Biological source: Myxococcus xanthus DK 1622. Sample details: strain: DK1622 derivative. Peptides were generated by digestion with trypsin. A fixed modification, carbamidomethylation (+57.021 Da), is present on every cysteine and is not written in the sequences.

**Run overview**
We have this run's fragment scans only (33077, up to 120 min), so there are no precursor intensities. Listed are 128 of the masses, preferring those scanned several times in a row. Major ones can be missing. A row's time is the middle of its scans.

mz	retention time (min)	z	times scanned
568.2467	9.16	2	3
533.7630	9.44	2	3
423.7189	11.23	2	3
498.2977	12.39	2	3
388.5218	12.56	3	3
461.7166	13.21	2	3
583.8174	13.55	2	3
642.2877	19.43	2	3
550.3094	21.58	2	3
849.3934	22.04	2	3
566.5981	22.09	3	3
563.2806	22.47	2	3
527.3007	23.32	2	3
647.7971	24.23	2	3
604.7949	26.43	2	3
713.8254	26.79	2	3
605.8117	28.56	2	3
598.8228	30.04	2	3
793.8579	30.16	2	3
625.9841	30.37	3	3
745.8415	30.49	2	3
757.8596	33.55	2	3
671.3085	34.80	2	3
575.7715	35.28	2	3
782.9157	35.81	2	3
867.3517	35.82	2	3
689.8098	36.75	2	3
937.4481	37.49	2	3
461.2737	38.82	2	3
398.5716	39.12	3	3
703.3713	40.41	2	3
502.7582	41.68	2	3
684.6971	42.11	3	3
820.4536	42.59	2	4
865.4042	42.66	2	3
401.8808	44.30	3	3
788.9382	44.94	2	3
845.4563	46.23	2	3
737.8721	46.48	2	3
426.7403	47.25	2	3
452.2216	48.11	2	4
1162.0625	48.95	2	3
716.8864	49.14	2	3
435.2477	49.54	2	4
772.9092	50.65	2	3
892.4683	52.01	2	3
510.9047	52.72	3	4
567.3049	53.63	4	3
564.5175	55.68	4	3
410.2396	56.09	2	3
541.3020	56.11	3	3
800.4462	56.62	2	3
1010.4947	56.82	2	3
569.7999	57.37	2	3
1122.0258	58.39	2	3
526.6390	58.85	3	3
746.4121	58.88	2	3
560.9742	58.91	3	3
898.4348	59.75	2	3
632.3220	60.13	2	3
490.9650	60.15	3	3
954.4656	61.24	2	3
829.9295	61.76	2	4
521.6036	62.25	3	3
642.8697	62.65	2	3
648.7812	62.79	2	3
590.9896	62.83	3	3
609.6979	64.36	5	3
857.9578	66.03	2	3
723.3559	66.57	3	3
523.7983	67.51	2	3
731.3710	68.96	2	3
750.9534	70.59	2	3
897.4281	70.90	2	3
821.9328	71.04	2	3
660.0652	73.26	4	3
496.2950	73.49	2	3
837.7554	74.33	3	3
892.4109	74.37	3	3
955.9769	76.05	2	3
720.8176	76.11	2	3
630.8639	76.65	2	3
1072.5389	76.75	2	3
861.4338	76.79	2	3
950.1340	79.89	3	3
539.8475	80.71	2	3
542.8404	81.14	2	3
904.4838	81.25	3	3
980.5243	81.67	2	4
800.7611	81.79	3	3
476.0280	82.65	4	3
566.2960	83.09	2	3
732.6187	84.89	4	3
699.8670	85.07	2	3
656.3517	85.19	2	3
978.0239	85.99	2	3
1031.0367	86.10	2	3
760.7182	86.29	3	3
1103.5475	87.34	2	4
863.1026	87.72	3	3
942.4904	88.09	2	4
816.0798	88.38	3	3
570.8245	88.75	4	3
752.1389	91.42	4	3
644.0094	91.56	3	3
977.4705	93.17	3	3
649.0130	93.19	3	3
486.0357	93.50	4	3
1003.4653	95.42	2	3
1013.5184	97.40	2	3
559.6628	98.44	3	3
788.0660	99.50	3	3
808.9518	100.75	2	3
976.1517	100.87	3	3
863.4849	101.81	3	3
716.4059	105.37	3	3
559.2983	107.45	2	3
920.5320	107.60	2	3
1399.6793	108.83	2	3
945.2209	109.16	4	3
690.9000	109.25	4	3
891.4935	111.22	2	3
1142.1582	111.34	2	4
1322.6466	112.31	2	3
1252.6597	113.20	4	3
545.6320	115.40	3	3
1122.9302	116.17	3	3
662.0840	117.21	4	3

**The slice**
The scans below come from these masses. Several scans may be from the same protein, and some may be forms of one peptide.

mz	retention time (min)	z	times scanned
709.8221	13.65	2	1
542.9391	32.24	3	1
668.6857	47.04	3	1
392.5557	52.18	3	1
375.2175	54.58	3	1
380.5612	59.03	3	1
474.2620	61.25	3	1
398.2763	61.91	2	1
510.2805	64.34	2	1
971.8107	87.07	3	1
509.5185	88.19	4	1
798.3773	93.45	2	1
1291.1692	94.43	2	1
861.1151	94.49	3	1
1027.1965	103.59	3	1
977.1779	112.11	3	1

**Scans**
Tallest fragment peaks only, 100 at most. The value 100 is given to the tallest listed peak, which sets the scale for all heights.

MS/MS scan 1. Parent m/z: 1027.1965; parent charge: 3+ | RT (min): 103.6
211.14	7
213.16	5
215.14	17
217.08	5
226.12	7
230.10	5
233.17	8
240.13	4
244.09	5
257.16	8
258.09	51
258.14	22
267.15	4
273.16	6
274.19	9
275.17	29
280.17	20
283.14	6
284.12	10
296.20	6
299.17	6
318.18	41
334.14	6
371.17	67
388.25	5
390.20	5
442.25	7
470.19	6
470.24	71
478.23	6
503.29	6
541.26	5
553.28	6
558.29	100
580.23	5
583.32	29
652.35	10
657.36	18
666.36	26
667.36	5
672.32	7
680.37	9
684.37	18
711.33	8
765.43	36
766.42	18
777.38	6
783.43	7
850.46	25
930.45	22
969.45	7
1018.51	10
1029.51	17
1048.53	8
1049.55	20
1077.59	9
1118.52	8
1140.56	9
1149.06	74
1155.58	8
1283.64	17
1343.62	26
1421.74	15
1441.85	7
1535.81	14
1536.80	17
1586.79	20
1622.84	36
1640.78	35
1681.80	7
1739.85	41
Labelled peaks:
275.17	y2 +QK
390.20	y3 +D
558.29	y5 +PA
657.36	y6 +V
1018.51	y9 +FDV
1155.58	y10 +H
1283.64	y12 +GA
1586.79	y15 +GFV
1149.06	y23^2+
258.09	b2 +PC
371.17	b3 +L
470.24	b4 +V
583.32	b5 +L
684.37	b6 +T
783.43	b7 +V
257.16	y2-H2O
258.14	y2-NH3
541.26	y5-NH3
1140.56	y23-NH3^2+
666.36	b6-H2O
765.43	b7-H2O
1048.53	b10-H2O
230.10	a2
442.25	a4
213.16	int. LV
215.14	int. LT
244.09	int. DQ
284.12	int. PGE
296.20	int. VVP
299.17	int. GAIG
318.18	int. IGF
470.19	int. PGEGE
Candidates: {"PCLVLTVPGEGEGAIGFVGAHFDVVPADQK": "90%"}

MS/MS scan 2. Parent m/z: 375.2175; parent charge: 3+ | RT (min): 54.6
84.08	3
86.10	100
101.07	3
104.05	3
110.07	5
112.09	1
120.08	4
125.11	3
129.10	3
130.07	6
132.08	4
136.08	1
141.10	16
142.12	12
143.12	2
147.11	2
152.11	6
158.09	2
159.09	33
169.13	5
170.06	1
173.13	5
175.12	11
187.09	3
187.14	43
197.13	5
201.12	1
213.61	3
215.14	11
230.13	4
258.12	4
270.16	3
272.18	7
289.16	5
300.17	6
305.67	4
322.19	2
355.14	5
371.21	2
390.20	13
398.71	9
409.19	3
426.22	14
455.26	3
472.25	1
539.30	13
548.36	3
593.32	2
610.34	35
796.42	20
Labelled peaks:
175.12	y1 +R
289.16	y2 +N
426.22	y3 +H
213.61	y3^2+
539.30	y4 +L
270.16	y4^2+
610.34	y5 +A
305.67	y5^2+
796.42	y6 +W
398.71	y6^2+
455.26	y7^2+ +L
215.14	b2 +LT
158.09	y1-NH3
409.19	y3-NH3
593.32	y5-NH3
390.20	y6-NH3^2+
197.13	b2-H2O
187.14	a2
230.13	int. WA-CO
258.12	int. WA
272.18	int. LW-CO
300.17	int. LW
322.19	int. ALH
371.21	int. LWA
472.25	int. TLWA
86.10	immonium L/I
110.07	immonium H
112.09	immonium R-NH3
159.09	immonium W
Candidates: {"LTLWALHNR": "99%"}
Protein: DUF547 domain-containing protein (MXAN_6490, Q1CYB1)

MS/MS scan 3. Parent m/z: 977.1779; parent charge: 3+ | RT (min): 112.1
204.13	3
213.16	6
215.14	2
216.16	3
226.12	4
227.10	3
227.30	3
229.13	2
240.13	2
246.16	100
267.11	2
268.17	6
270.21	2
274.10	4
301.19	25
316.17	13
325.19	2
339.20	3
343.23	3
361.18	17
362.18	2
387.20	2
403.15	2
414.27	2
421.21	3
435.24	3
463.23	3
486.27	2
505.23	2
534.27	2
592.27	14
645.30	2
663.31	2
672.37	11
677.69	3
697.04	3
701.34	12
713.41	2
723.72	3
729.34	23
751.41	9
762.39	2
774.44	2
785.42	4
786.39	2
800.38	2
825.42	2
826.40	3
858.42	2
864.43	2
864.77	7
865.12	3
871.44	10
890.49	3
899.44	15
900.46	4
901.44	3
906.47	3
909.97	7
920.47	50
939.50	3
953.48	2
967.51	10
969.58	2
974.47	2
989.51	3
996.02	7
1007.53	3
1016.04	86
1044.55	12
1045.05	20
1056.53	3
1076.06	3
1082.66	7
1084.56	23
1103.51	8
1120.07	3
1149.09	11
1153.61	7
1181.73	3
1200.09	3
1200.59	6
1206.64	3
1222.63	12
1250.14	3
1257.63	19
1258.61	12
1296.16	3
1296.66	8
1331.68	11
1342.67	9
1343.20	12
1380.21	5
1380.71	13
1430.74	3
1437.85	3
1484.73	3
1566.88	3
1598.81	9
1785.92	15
Labelled peaks:
246.16	y2 +AR
361.18	y3 +D
785.42	y7
751.41	y14^2+
967.51	y18^2+
1016.04	y19^2+ +P
1084.56	y20^2+ +H
1149.09	y21^2+ +E
1222.63	y22^2+ +F
1296.16	y23^2+ +F
1331.68	y24^2+ +A
1380.21	y25^2+ +P
920.47	y25^3+
268.17	b3 +AVP
339.20	b4 +A
486.27	b5 +F
762.39	b7 +FE
899.44	b8 +H
1200.59	b11 +PGF
1342.67	b25^2+
229.13	y2-NH3
1598.81	y15-H2O
1007.53	y19-NH3^2+
1076.06	y20-NH3^2+
213.16	int. VI
267.11	int. EH
316.17	int. PAF
592.27	int. PAFFE
729.34	int. PAFFEH
1296.66	y23^2+ M+1
1380.71	y25^2+ M+1
Candidates: {"AVPAFFEHPGFLDAFTAVARPVIDDAR": "90%"}
Protein: Ferrochelatase (hemH, Q1DC34)

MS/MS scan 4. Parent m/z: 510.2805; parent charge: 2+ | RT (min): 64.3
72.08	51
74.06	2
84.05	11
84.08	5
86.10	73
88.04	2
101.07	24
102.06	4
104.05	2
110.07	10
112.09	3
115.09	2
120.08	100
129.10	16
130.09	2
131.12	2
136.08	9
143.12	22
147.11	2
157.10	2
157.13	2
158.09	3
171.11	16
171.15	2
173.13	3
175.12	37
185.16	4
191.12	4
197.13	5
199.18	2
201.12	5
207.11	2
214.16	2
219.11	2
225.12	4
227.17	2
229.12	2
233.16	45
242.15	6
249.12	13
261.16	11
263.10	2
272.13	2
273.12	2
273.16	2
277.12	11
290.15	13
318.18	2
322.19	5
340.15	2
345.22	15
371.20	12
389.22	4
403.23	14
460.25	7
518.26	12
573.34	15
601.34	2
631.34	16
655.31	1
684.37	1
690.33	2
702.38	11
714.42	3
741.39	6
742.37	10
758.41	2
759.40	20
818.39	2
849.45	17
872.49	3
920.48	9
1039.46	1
Labelled peaks:
175.12	y1 +R
345.22	y3 +GL
460.25	y4 +D
573.34	y5 +L
702.38	y6 +E
849.45	y7 +F
920.48	y8 +A
171.11	b2 +VA
318.18	b3 +F
158.09	y1-NH3
684.37	y6-H2O
143.12	a2
191.12	int. AF-CO
201.12	int. LD-CO
219.11	int. AF
229.12	int. LD
249.12	int. FE-CO
277.12	int. FE
72.08	immonium V
84.05	immonium E-H2O
86.10	immonium L/I
88.04	immonium D
102.06	immonium E
112.09	immonium R-NH3
120.08	immonium F
Candidates: {"VAFELDGLR": "99%"}
Protein: Acetyltransferase, GNAT family (MXAN_1633, Q1DBT8)

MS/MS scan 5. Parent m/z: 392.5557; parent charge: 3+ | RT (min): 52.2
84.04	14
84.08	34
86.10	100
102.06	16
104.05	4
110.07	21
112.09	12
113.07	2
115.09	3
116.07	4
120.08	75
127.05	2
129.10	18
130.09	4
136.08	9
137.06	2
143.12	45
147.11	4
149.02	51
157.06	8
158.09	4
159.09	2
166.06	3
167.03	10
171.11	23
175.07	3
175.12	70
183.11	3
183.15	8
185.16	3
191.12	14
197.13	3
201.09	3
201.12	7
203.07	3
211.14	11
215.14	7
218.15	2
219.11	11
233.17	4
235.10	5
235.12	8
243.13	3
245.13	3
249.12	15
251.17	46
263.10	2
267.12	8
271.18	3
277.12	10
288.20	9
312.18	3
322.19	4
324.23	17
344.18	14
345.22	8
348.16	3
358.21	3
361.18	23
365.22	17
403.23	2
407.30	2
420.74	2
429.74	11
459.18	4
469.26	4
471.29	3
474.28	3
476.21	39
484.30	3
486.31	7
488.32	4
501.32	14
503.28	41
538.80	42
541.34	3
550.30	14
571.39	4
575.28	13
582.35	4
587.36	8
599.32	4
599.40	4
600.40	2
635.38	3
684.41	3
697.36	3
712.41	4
Against scan 4, this peptide measures about 156.10 Da heavier. Recurring here: scan 4's b2 and y1. Moved by the same mass: scan 4's y3 to 501.32 (y4 here).
Labelled peaks:
175.12	y1 +R
501.32	y4 +GLR
251.17	y4^2+
365.22	y6^2+ +LD
429.74	y7^2+ +E
503.28	y8^2+ +F
538.80	y9^2+ +A
171.11	b2 +VA
158.09	y1-NH3
484.30	y4-NH3
599.32	y5-NH3
712.41	y6-NH3
420.74	y7-H2O^2+
143.12	a2
191.12	int. AF-CO
215.14	int. EL-CO
219.11	int. AF
243.13	int. EL
249.12	int. FE-CO
277.12	int. FE
348.16	int. AFE
84.04	immonium E-H2O
86.10	immonium L/I
102.06	immonium E
112.09	immonium R-NH3
120.08	immonium F
Candidates: {"VAFELDGLRR": "98%"}
Protein: Acetyltransferase, GNAT family (MXAN_1633, Q1DBT8)

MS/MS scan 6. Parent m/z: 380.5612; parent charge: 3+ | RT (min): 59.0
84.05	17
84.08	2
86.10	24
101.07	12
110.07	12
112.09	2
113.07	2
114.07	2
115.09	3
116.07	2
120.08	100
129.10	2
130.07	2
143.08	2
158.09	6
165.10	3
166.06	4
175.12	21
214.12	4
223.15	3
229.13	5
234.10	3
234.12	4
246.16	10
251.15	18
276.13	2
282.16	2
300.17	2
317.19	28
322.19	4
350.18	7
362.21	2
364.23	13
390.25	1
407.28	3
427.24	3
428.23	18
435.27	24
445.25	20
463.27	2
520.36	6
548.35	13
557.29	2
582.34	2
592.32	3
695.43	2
Labelled peaks:
175.12	y1 +R
246.16	y2 +A
317.19	y3 +A
445.25	y4 +Q
592.32	y5 +F
251.15	b2 +IH
364.23	b3 +L
435.27	b4 +A
548.35	b5 +L
695.43	b6 +F
158.09	y1-NH3
229.13	y2-NH3
300.17	y3-NH3
427.24	y4-H2O
428.23	y4-NH3
223.15	a2
407.28	a4
520.36	a5
115.09	int. AA-CO
143.08	int. AA
276.13	int. FQ
322.19	int. HLA
84.05	immonium Q-NH3
86.10	immonium L/I
101.07	immonium Q
110.07	immonium H
112.09	immonium R-NH3
120.08	immonium F
Candidates: {"IHLALFQAAR": "99%"}
Protein: DUF547 domain-containing protein (MXAN_6490, Q1CYB1)

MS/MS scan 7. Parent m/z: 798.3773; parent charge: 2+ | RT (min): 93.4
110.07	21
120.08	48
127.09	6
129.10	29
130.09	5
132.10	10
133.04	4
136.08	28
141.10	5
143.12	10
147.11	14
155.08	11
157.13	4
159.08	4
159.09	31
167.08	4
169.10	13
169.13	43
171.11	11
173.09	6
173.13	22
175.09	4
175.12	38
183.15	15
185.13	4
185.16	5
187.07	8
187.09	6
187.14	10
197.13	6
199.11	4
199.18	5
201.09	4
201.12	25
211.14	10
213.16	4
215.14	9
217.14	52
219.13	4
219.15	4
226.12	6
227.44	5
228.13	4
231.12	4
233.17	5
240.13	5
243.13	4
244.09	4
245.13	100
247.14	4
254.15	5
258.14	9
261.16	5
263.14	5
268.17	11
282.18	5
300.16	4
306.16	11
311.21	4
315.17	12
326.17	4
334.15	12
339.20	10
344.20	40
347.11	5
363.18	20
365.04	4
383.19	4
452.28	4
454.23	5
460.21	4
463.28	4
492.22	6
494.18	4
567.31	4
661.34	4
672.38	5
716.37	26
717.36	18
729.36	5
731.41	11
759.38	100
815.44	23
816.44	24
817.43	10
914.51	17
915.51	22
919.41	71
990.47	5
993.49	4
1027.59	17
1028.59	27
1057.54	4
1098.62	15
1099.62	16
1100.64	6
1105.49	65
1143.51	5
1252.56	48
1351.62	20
Labelled peaks:
175.12	y1 +R
306.16	y2 +M
363.18	y3 +G
492.22	y4 +E
759.38	y7 +PAV
919.41	y8 +C
460.21	y8^2+
1105.49	y9 +W
1252.56	y10 +F
1351.62	y11 +V
245.13	b2 +LM
344.20	b3 +V
217.14	a2
141.10	int. PA-CO
143.12	int. AV-CO
169.10	int. PA
171.11	int. AV
187.07	int. EG
219.15	int. VF-CO
231.12	int. MV
247.14	int. VF
268.17	int. PAV
300.16	int. AVE
334.15	int. FW
347.11	int. WC
454.23	int. PAVEG
494.18	int. FWC
120.08	immonium F
133.04	immonium C(cam)
159.09	immonium W
Candidates: {"LMVFWCPAVEGMR": "99%"}
Protein: Lipoprotein (MXAN_0822, Q1DE38)

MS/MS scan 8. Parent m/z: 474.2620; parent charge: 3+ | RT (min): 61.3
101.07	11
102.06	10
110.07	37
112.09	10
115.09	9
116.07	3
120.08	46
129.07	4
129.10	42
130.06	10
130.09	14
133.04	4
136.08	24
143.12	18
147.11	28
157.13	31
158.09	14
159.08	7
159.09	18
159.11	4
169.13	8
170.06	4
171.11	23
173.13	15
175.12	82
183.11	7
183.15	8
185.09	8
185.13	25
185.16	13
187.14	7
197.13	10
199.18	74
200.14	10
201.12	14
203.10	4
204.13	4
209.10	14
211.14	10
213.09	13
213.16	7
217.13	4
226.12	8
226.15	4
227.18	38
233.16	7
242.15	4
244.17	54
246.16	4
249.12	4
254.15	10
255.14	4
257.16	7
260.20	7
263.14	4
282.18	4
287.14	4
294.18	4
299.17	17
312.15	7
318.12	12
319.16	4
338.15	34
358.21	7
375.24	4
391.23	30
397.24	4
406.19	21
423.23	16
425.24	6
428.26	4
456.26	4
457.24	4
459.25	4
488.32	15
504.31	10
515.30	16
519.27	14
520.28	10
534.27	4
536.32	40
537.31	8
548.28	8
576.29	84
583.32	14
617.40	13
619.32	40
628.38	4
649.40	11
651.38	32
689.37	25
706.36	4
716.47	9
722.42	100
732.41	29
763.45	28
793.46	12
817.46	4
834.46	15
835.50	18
Labelled peaks:
175.12	y1 +R
406.19	y3 +AC
519.27	y4 +L
576.29	y5 +G
689.37	y6 +I
209.10	b2 +AH
338.15	b3 +E
548.28	b5 +PI
619.32	b6 +A
732.41	b7 +I
158.09	y1-NH3
318.12	y2-NH3
242.15	int. GLA
282.18	int. PIA
102.06	immonium E
110.07	immonium H
112.09	immonium R-NH3
133.04	immonium C(cam)
Candidates: {"AHEPIAIIGLACR": "99%"}
Protein: Polyketide synthase type I (MXAN_4530, Q1D3S5)
Probably mixed in: LANILFTR, 2+, precursor 474.29. Ions: b2 185.13, b3 299.17, y3 423.23, y4 536.32, y6 763.45

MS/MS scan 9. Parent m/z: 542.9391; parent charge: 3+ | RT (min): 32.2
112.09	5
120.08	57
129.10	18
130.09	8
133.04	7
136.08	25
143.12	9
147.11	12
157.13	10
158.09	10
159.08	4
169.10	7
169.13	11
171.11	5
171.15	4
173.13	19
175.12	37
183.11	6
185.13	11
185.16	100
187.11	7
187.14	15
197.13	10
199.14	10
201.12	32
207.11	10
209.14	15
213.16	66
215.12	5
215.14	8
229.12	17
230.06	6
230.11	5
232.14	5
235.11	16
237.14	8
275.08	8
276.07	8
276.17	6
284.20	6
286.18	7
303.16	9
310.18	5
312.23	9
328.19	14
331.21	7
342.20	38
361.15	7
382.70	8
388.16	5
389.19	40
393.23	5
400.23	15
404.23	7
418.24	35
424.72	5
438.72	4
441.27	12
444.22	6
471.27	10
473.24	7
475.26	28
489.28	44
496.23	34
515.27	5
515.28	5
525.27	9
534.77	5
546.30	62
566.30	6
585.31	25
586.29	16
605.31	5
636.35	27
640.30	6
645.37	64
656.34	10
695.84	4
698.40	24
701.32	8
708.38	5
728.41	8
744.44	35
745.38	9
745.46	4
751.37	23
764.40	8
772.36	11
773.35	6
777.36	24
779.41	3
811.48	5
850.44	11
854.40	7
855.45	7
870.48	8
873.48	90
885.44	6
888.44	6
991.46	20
Labelled peaks:
175.12	y1 +R
232.14	y2 +G
331.21	y3 +V
418.24	y4 +S
489.28	y5 +A
636.35	y6 +F
751.37	y7 +D
850.44	y8 +V
695.84	y13^2+
745.38	y14^2+ +V
237.14	b2 +HV
393.23	b3 +R
605.31	b5 +PD
303.16	b5^2+
777.36	b7 +GD
389.19	b7^2+
438.72	b8^2+ +V
991.46	b9 +D
496.23	b9^2+
158.09	y1-NH3
215.12	y2-NH3
400.23	y4-H2O
471.27	y5-H2O
209.14	a2
112.09	immonium R-NH3
120.08	immonium F
Candidates: {"HVRPDGDVDFASVGR": "99%"}
Protein: DUF547 domain-containing protein (MXAN_6490, Q1CYB1)
Probably mixed in: SLLADAPQDR, 2+, precursor 543.28. Ions: b2 201.12, y5 586.29, y6 701.32, y7 772.36, y8 885.44

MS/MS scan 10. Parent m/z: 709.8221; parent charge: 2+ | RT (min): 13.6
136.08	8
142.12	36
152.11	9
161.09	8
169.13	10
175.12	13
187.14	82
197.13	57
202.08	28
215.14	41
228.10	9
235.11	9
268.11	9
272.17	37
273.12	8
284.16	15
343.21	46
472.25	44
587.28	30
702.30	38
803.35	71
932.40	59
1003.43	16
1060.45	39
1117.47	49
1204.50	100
Labelled peaks:
175.12	y1 +R
272.17	y2 +P
343.21	y3 +A
472.25	y4 +E
587.28	y5 +D
702.30	y6 +D
803.35	y7 +T
932.40	y8 +E
1003.43	y9 +A
1060.45	y10 +G
1117.47	y11 +G
1204.50	y12 +S
215.14	b2 +LT
197.13	b2-H2O
284.16	b3-H2O
187.14	a2
202.08	int. SGG
273.12	int. SGGA
Candidates: {"LTSGGAETDDEAPR": "99%"}
Protein: Lipoprotein (MXAN_3690, Q1D646)

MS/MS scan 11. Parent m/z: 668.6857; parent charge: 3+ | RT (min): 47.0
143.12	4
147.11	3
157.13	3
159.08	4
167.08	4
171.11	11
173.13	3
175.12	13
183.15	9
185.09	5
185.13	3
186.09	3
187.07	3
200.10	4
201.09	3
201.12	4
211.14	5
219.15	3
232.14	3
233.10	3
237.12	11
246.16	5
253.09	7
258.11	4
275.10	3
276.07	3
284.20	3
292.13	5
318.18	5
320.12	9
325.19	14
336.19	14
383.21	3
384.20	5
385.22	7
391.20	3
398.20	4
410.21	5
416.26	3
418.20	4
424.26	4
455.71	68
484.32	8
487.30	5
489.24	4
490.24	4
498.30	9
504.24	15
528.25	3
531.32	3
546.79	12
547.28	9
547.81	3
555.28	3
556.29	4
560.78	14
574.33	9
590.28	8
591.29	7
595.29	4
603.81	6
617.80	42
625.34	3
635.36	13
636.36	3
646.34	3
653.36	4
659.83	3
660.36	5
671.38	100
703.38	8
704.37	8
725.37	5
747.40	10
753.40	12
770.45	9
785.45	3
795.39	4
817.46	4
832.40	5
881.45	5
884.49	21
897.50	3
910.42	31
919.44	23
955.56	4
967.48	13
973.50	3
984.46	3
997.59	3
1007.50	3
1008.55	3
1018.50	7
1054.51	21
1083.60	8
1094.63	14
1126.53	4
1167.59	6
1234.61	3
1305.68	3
Labelled peaks:
175.12	y1 +R
246.16	y2 +A
416.26	y4 +AV
487.30	y5 +A
574.33	y6 +S
671.38	y7 +P
336.19	y7^2+
770.45	y8 +V
884.49	y9 +N
997.59	y10 +L
1094.63	y11 +P
547.81	y11^2+
385.22	b3 +RVE
498.30	b4 +I
635.36	b5 +H
318.18	b5^2+
795.39	b6 +C
398.20	b6^2+
910.42	b7 +D
455.71	b7^2+
504.24	b8^2+ +P
560.78	b9^2+ +L
1234.61	b10 +N
617.80	b10^2+
143.12	int. AV-CO
159.08	int. SA
167.08	int. PS-H2O
171.11	int. AV
183.15	int. PL-CO
185.09	int. PS
211.14	int. PL
276.07	int. CD
325.19	int. PLN
424.26	int. PLNV
Candidates: {"RVEIHCDPLNVPSAAVAR": "99%"}
Protein: Acetyltransferase, GNAT family (MXAN_1633, Q1DBT8)

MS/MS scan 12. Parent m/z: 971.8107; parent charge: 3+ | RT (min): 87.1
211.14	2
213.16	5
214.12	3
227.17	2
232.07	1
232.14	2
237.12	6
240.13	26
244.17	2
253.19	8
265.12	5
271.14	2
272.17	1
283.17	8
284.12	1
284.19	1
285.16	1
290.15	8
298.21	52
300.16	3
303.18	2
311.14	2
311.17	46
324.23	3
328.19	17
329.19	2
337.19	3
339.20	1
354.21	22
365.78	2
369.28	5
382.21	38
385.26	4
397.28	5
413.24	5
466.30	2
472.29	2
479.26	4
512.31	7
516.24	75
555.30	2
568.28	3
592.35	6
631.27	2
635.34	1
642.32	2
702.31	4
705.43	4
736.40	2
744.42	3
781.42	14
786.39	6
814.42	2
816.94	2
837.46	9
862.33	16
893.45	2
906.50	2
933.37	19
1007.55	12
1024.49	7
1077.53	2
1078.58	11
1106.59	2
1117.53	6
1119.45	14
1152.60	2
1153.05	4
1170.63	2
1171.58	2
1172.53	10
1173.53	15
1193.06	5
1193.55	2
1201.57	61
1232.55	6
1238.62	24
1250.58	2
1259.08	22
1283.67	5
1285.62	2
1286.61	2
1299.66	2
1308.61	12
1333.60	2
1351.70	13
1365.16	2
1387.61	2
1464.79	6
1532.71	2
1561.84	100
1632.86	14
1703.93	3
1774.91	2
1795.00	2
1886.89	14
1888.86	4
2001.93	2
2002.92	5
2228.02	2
Labelled peaks:
290.15	y2 +DR
516.24	y4 +PE
631.27	y5 +D
702.31	y6 +A
862.33	y7 +C
933.37	y8 +A
1119.45	y9 +W
1232.55	y10 +L
1333.60	y11 +T
1024.49	y17^2+
1117.53	y19^2+ +GE
1153.05	y20^2+ +A
1201.57	y21^2+ +P
1259.08	y22^2+ +D
1308.61	y23^2+ +V
1365.16	y24^2+ +L
298.21	b3 +ALL
397.28	b4 +V
512.31	b5 +D
1795.00	b17
1193.06	y21-NH3^2+
1250.58	y22-NH3^2+
369.28	a4
284.12	int. DPA
328.19	int. LVD
339.20	int. PIQ
Candidates: {"ALLVDPAGEGRPIQYTLWACADPEDR": "99%"}
Protein: Lipoprotein (MXAN_0822, Q1DE38)

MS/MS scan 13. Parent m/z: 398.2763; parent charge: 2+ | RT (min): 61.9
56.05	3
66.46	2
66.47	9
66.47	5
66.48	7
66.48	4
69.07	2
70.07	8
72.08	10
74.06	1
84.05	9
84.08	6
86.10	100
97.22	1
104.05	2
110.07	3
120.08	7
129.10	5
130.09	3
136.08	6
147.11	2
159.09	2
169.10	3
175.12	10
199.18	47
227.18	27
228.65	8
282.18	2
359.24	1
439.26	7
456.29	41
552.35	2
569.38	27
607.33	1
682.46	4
Labelled peaks:
175.12	y1 +R
359.24	y3 +AL
456.29	y4 +P
228.65	y4^2+
569.38	y5 +I
682.46	y6 +I
227.18	b2 +II
439.26	y4-NH3
552.35	y5-NH3
199.18	a2
169.10	int. PA
282.18	int. IPA
70.07	immonium P
86.10	immonium L/I
Candidates: {"IIIPALR": "90%", "LLLPALR": "10%"}
Protein: Sigma-54 dependent trancsriptional regulator, Fis family (MXAN_4339, Q1D4B1)

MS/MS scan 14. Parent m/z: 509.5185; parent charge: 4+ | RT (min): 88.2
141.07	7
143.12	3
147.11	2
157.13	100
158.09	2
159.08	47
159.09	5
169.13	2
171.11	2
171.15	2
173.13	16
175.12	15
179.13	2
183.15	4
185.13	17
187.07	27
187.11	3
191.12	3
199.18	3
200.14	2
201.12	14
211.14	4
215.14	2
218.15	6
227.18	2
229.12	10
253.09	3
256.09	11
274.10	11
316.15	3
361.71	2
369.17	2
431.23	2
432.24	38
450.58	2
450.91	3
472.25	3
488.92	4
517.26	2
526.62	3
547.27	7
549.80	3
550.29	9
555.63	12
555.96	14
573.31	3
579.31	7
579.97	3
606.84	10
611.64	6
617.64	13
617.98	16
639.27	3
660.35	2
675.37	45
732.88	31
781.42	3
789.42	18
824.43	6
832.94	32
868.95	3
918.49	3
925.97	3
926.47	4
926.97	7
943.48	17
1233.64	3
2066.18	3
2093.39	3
Labelled peaks:
175.12	y1 +R
432.24	y3 +WA
547.27	y4 +D
660.35	y5 +L
943.48	y7 +PW
472.25	y7^2+
550.29	y8^2+ +R
606.84	y9^2+ +L
675.37	y10^2+ +H
450.58	y10^3+
732.88	y11^2+ +D
488.92	y11^3+
789.42	y12^2+ +L
526.62	y12^3+
832.94	y13^2+ +S
555.63	y13^3+
579.31	y14^3+ +A
925.97	y15^2+ +D
617.64	y15^3+
185.13	b2 +AI
158.09	y1-NH3
824.43	y13-NH3^2+
157.13	a2
141.07	int. AS-H2O
159.08	int. AS
173.13	int. SL-CO
187.07	int. DA
201.12	int. SL
229.12	int. ID
253.09	int. DH
256.09	int. DAS-H2O
274.10	int. DAS
159.09	immonium W
450.91	y10^3+ M+1
555.96	y13^3+ M+1
617.98	y15^3+ M+1
926.47	y15^2+ M+1
926.97	y15^2+ M+2
Candidates: {"AIDASLDHLRPWLDWAR": "99%"}
Protein: Acetyltransferase, GNAT family (MXAN_1633, Q1DBT8)

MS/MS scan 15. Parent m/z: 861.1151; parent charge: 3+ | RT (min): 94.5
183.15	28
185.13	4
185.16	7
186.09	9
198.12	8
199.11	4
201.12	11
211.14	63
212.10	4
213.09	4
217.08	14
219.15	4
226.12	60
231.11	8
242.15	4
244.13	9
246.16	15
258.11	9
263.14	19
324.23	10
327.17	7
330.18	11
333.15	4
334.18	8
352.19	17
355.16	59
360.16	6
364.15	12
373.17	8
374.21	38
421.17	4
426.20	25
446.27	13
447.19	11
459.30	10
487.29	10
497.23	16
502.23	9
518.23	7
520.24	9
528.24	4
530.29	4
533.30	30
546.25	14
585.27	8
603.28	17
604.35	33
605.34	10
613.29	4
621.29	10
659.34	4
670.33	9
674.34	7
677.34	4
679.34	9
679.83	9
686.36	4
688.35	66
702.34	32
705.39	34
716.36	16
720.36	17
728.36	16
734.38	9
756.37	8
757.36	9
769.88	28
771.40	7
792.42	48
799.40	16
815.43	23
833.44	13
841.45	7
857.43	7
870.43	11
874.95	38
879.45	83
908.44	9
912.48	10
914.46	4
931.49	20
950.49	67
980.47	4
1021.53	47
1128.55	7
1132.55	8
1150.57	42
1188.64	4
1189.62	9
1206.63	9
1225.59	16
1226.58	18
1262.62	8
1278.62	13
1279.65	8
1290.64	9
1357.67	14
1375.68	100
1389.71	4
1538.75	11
Labelled peaks:
246.16	y2 +AR
446.27	y4 +SL
533.30	y5 +S
604.35	y6 +A
705.39	y7 +T
792.42	y8 +S
879.45	y9 +S
950.49	y10 +A
1021.53	y11 +A
1150.57	y12 +E
1278.62	y13 +Q
1375.68	y14 +P
688.35	y14^2+
1538.75	y15 +Y
769.88	y15^2+
874.95	y17^2+ +PL
931.49	y18^2+ +L
244.13	b3 +GVS
373.17	b4 +E
520.24	b5 +F
621.29	b6 +T
720.36	b7 +V
833.44	b8 +L
1206.63	b11 +PLY
1132.55	y12-H2O
1357.67	y14-H2O
679.34	y14-H2O^2+
679.83	y14-NH3^2+
226.12	b3-H2O
355.16	b4-H2O
502.23	b5-H2O
603.28	b6-H2O
702.34	b7-H2O
815.43	b8-H2O
912.48	b9-H2O
1188.64	b11-H2O
183.15	int. LP-CO
185.13	int. LA
201.12	int. TV
211.14	int. LP
217.08	int. SE
258.11	int. QE
324.23	int. LPL
364.15	int. SEF
374.21	int. PLY
426.20	int. PQEA
487.29	int. LPLY
497.23	int. PQEAA
518.23	int. YPQE
728.36	int. PLYPQE
Candidates: {"GVSEFTVLPLYPQEAASSTASSLAR": "90%"}
Protein: Ferrochelatase (hemH, Q1DC34)

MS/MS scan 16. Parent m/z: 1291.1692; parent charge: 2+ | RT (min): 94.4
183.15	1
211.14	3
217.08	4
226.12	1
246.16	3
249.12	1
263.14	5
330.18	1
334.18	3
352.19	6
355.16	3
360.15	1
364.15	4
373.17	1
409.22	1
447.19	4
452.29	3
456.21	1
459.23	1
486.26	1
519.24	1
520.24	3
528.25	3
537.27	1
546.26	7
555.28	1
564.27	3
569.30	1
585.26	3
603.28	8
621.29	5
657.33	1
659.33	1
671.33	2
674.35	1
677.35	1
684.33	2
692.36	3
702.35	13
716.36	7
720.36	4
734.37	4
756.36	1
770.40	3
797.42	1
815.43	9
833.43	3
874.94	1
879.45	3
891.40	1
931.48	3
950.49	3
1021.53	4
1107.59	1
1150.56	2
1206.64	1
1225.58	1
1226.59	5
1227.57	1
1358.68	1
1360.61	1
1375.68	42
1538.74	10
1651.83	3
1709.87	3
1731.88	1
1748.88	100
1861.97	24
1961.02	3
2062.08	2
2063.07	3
Same neutral mass as scan 15, at another charge and at about the same time. Shared peaks include scan 15's y9, y10, y11, y12, y14, y15, y17^2+ and y18^2+.
Labelled peaks:
246.16	y2 +AR
879.45	y9
950.49	y10 +A
1021.53	y11 +A
1150.56	y12 +E
1375.68	y14 +PQ
1538.74	y15 +Y
1651.83	y16 +L
1748.88	y17 +P
874.94	y17^2+
1861.97	y18 +L
931.48	y18^2+
1961.02	y19 +V
2062.08	y20 +T
373.17	b4
520.24	b5 +F
621.29	b6 +T
720.36	b7 +V
833.43	b8 +L
1206.64	b11 +PLY
226.12	b3-H2O
355.16	b4-H2O
603.28	b6-H2O
702.35	b7-H2O
815.43	b8-H2O
692.36	a7
183.15	int. LP-CO
211.14	int. LP
217.08	int. SE
249.12	int. FT
364.15	int. SEF
2063.07	y20 M+1
Candidates: {"GVSEFTVLPLYPQEAASSTASSLAR": "90%"}
Protein: Ferrochelatase (hemH, Q1DC34)

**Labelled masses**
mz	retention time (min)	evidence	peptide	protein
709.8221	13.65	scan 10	LTSGGAETDDEAPR	Lipoprotein (Q1D646)
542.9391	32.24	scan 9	HVRPDGDVDFASVGR	DUF547 domain-containing protein (Q1CYB1)
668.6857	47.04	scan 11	RVEIHCDPLNVPSAAVAR	Acetyltransferase, GNAT family (Q1DBT8)
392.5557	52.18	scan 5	VAFELDGLRR	Acetyltransferase, GNAT family (Q1DBT8)
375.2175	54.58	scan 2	LTLWALHNR	DUF547 domain-containing protein (Q1CYB1)
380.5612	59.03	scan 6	IHLALFQAAR	DUF547 domain-containing protein (Q1CYB1)
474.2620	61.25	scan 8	AHEPIAIIGLACR	Polyketide synthase type I (Q1D3S5)
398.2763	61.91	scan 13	IIIPALR	Sigma-54 dependent trancsriptional regulator, Fis family (Q1D4B1)
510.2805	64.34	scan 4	VAFELDGLR	Acetyltransferase, GNAT family (Q1DBT8)
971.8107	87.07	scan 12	ALLVDPAGEGRPIQYTLWACADPEDR	Lipoprotein (Q1DE38)
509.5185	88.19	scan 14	AIDASLDHLRPWLDWAR	Acetyltransferase, GNAT family (Q1DBT8)
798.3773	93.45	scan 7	LMVFWCPAVEGMR	Lipoprotein (Q1DE38)
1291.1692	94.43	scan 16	GVSEFTVLPLYPQEAASSTASSLAR	hemH
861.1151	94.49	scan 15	GVSEFTVLPLYPQEAASSTASSLAR	hemH
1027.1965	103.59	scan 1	PCLVLTVPGEGEGAIGFVGAHFDVVPADQK	-
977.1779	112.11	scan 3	AVPAFFEHPGFLDAFTAVARPVIDDAR	hemH

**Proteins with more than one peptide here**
- Scans 2, 6 and 9: 3 peptides of DUF547 domain-containing protein (MXAN_6490, Q1CYB1). These scans cover residues 103-117, 194-202 and 213-222 of its 340 residues.
- Scans 3, 15 and 16: 2 peptides of Ferrochelatase (hemH, Q1DC34). These scans cover residues 121-145 and 161-187 of its 364 residues.
- Scans 4, 5, 11 and 14: 4 peptides of Acetyltransferase, GNAT family (MXAN_1633, Q1DBT8). These scans cover residues 33-49 and 128-154 of its 209 residues.
- Scans 7 and 12: 2 peptides of Lipoprotein (MXAN_0822, Q1DE38). These scans cover residues 67-92 and 166-178 of its 306 residues.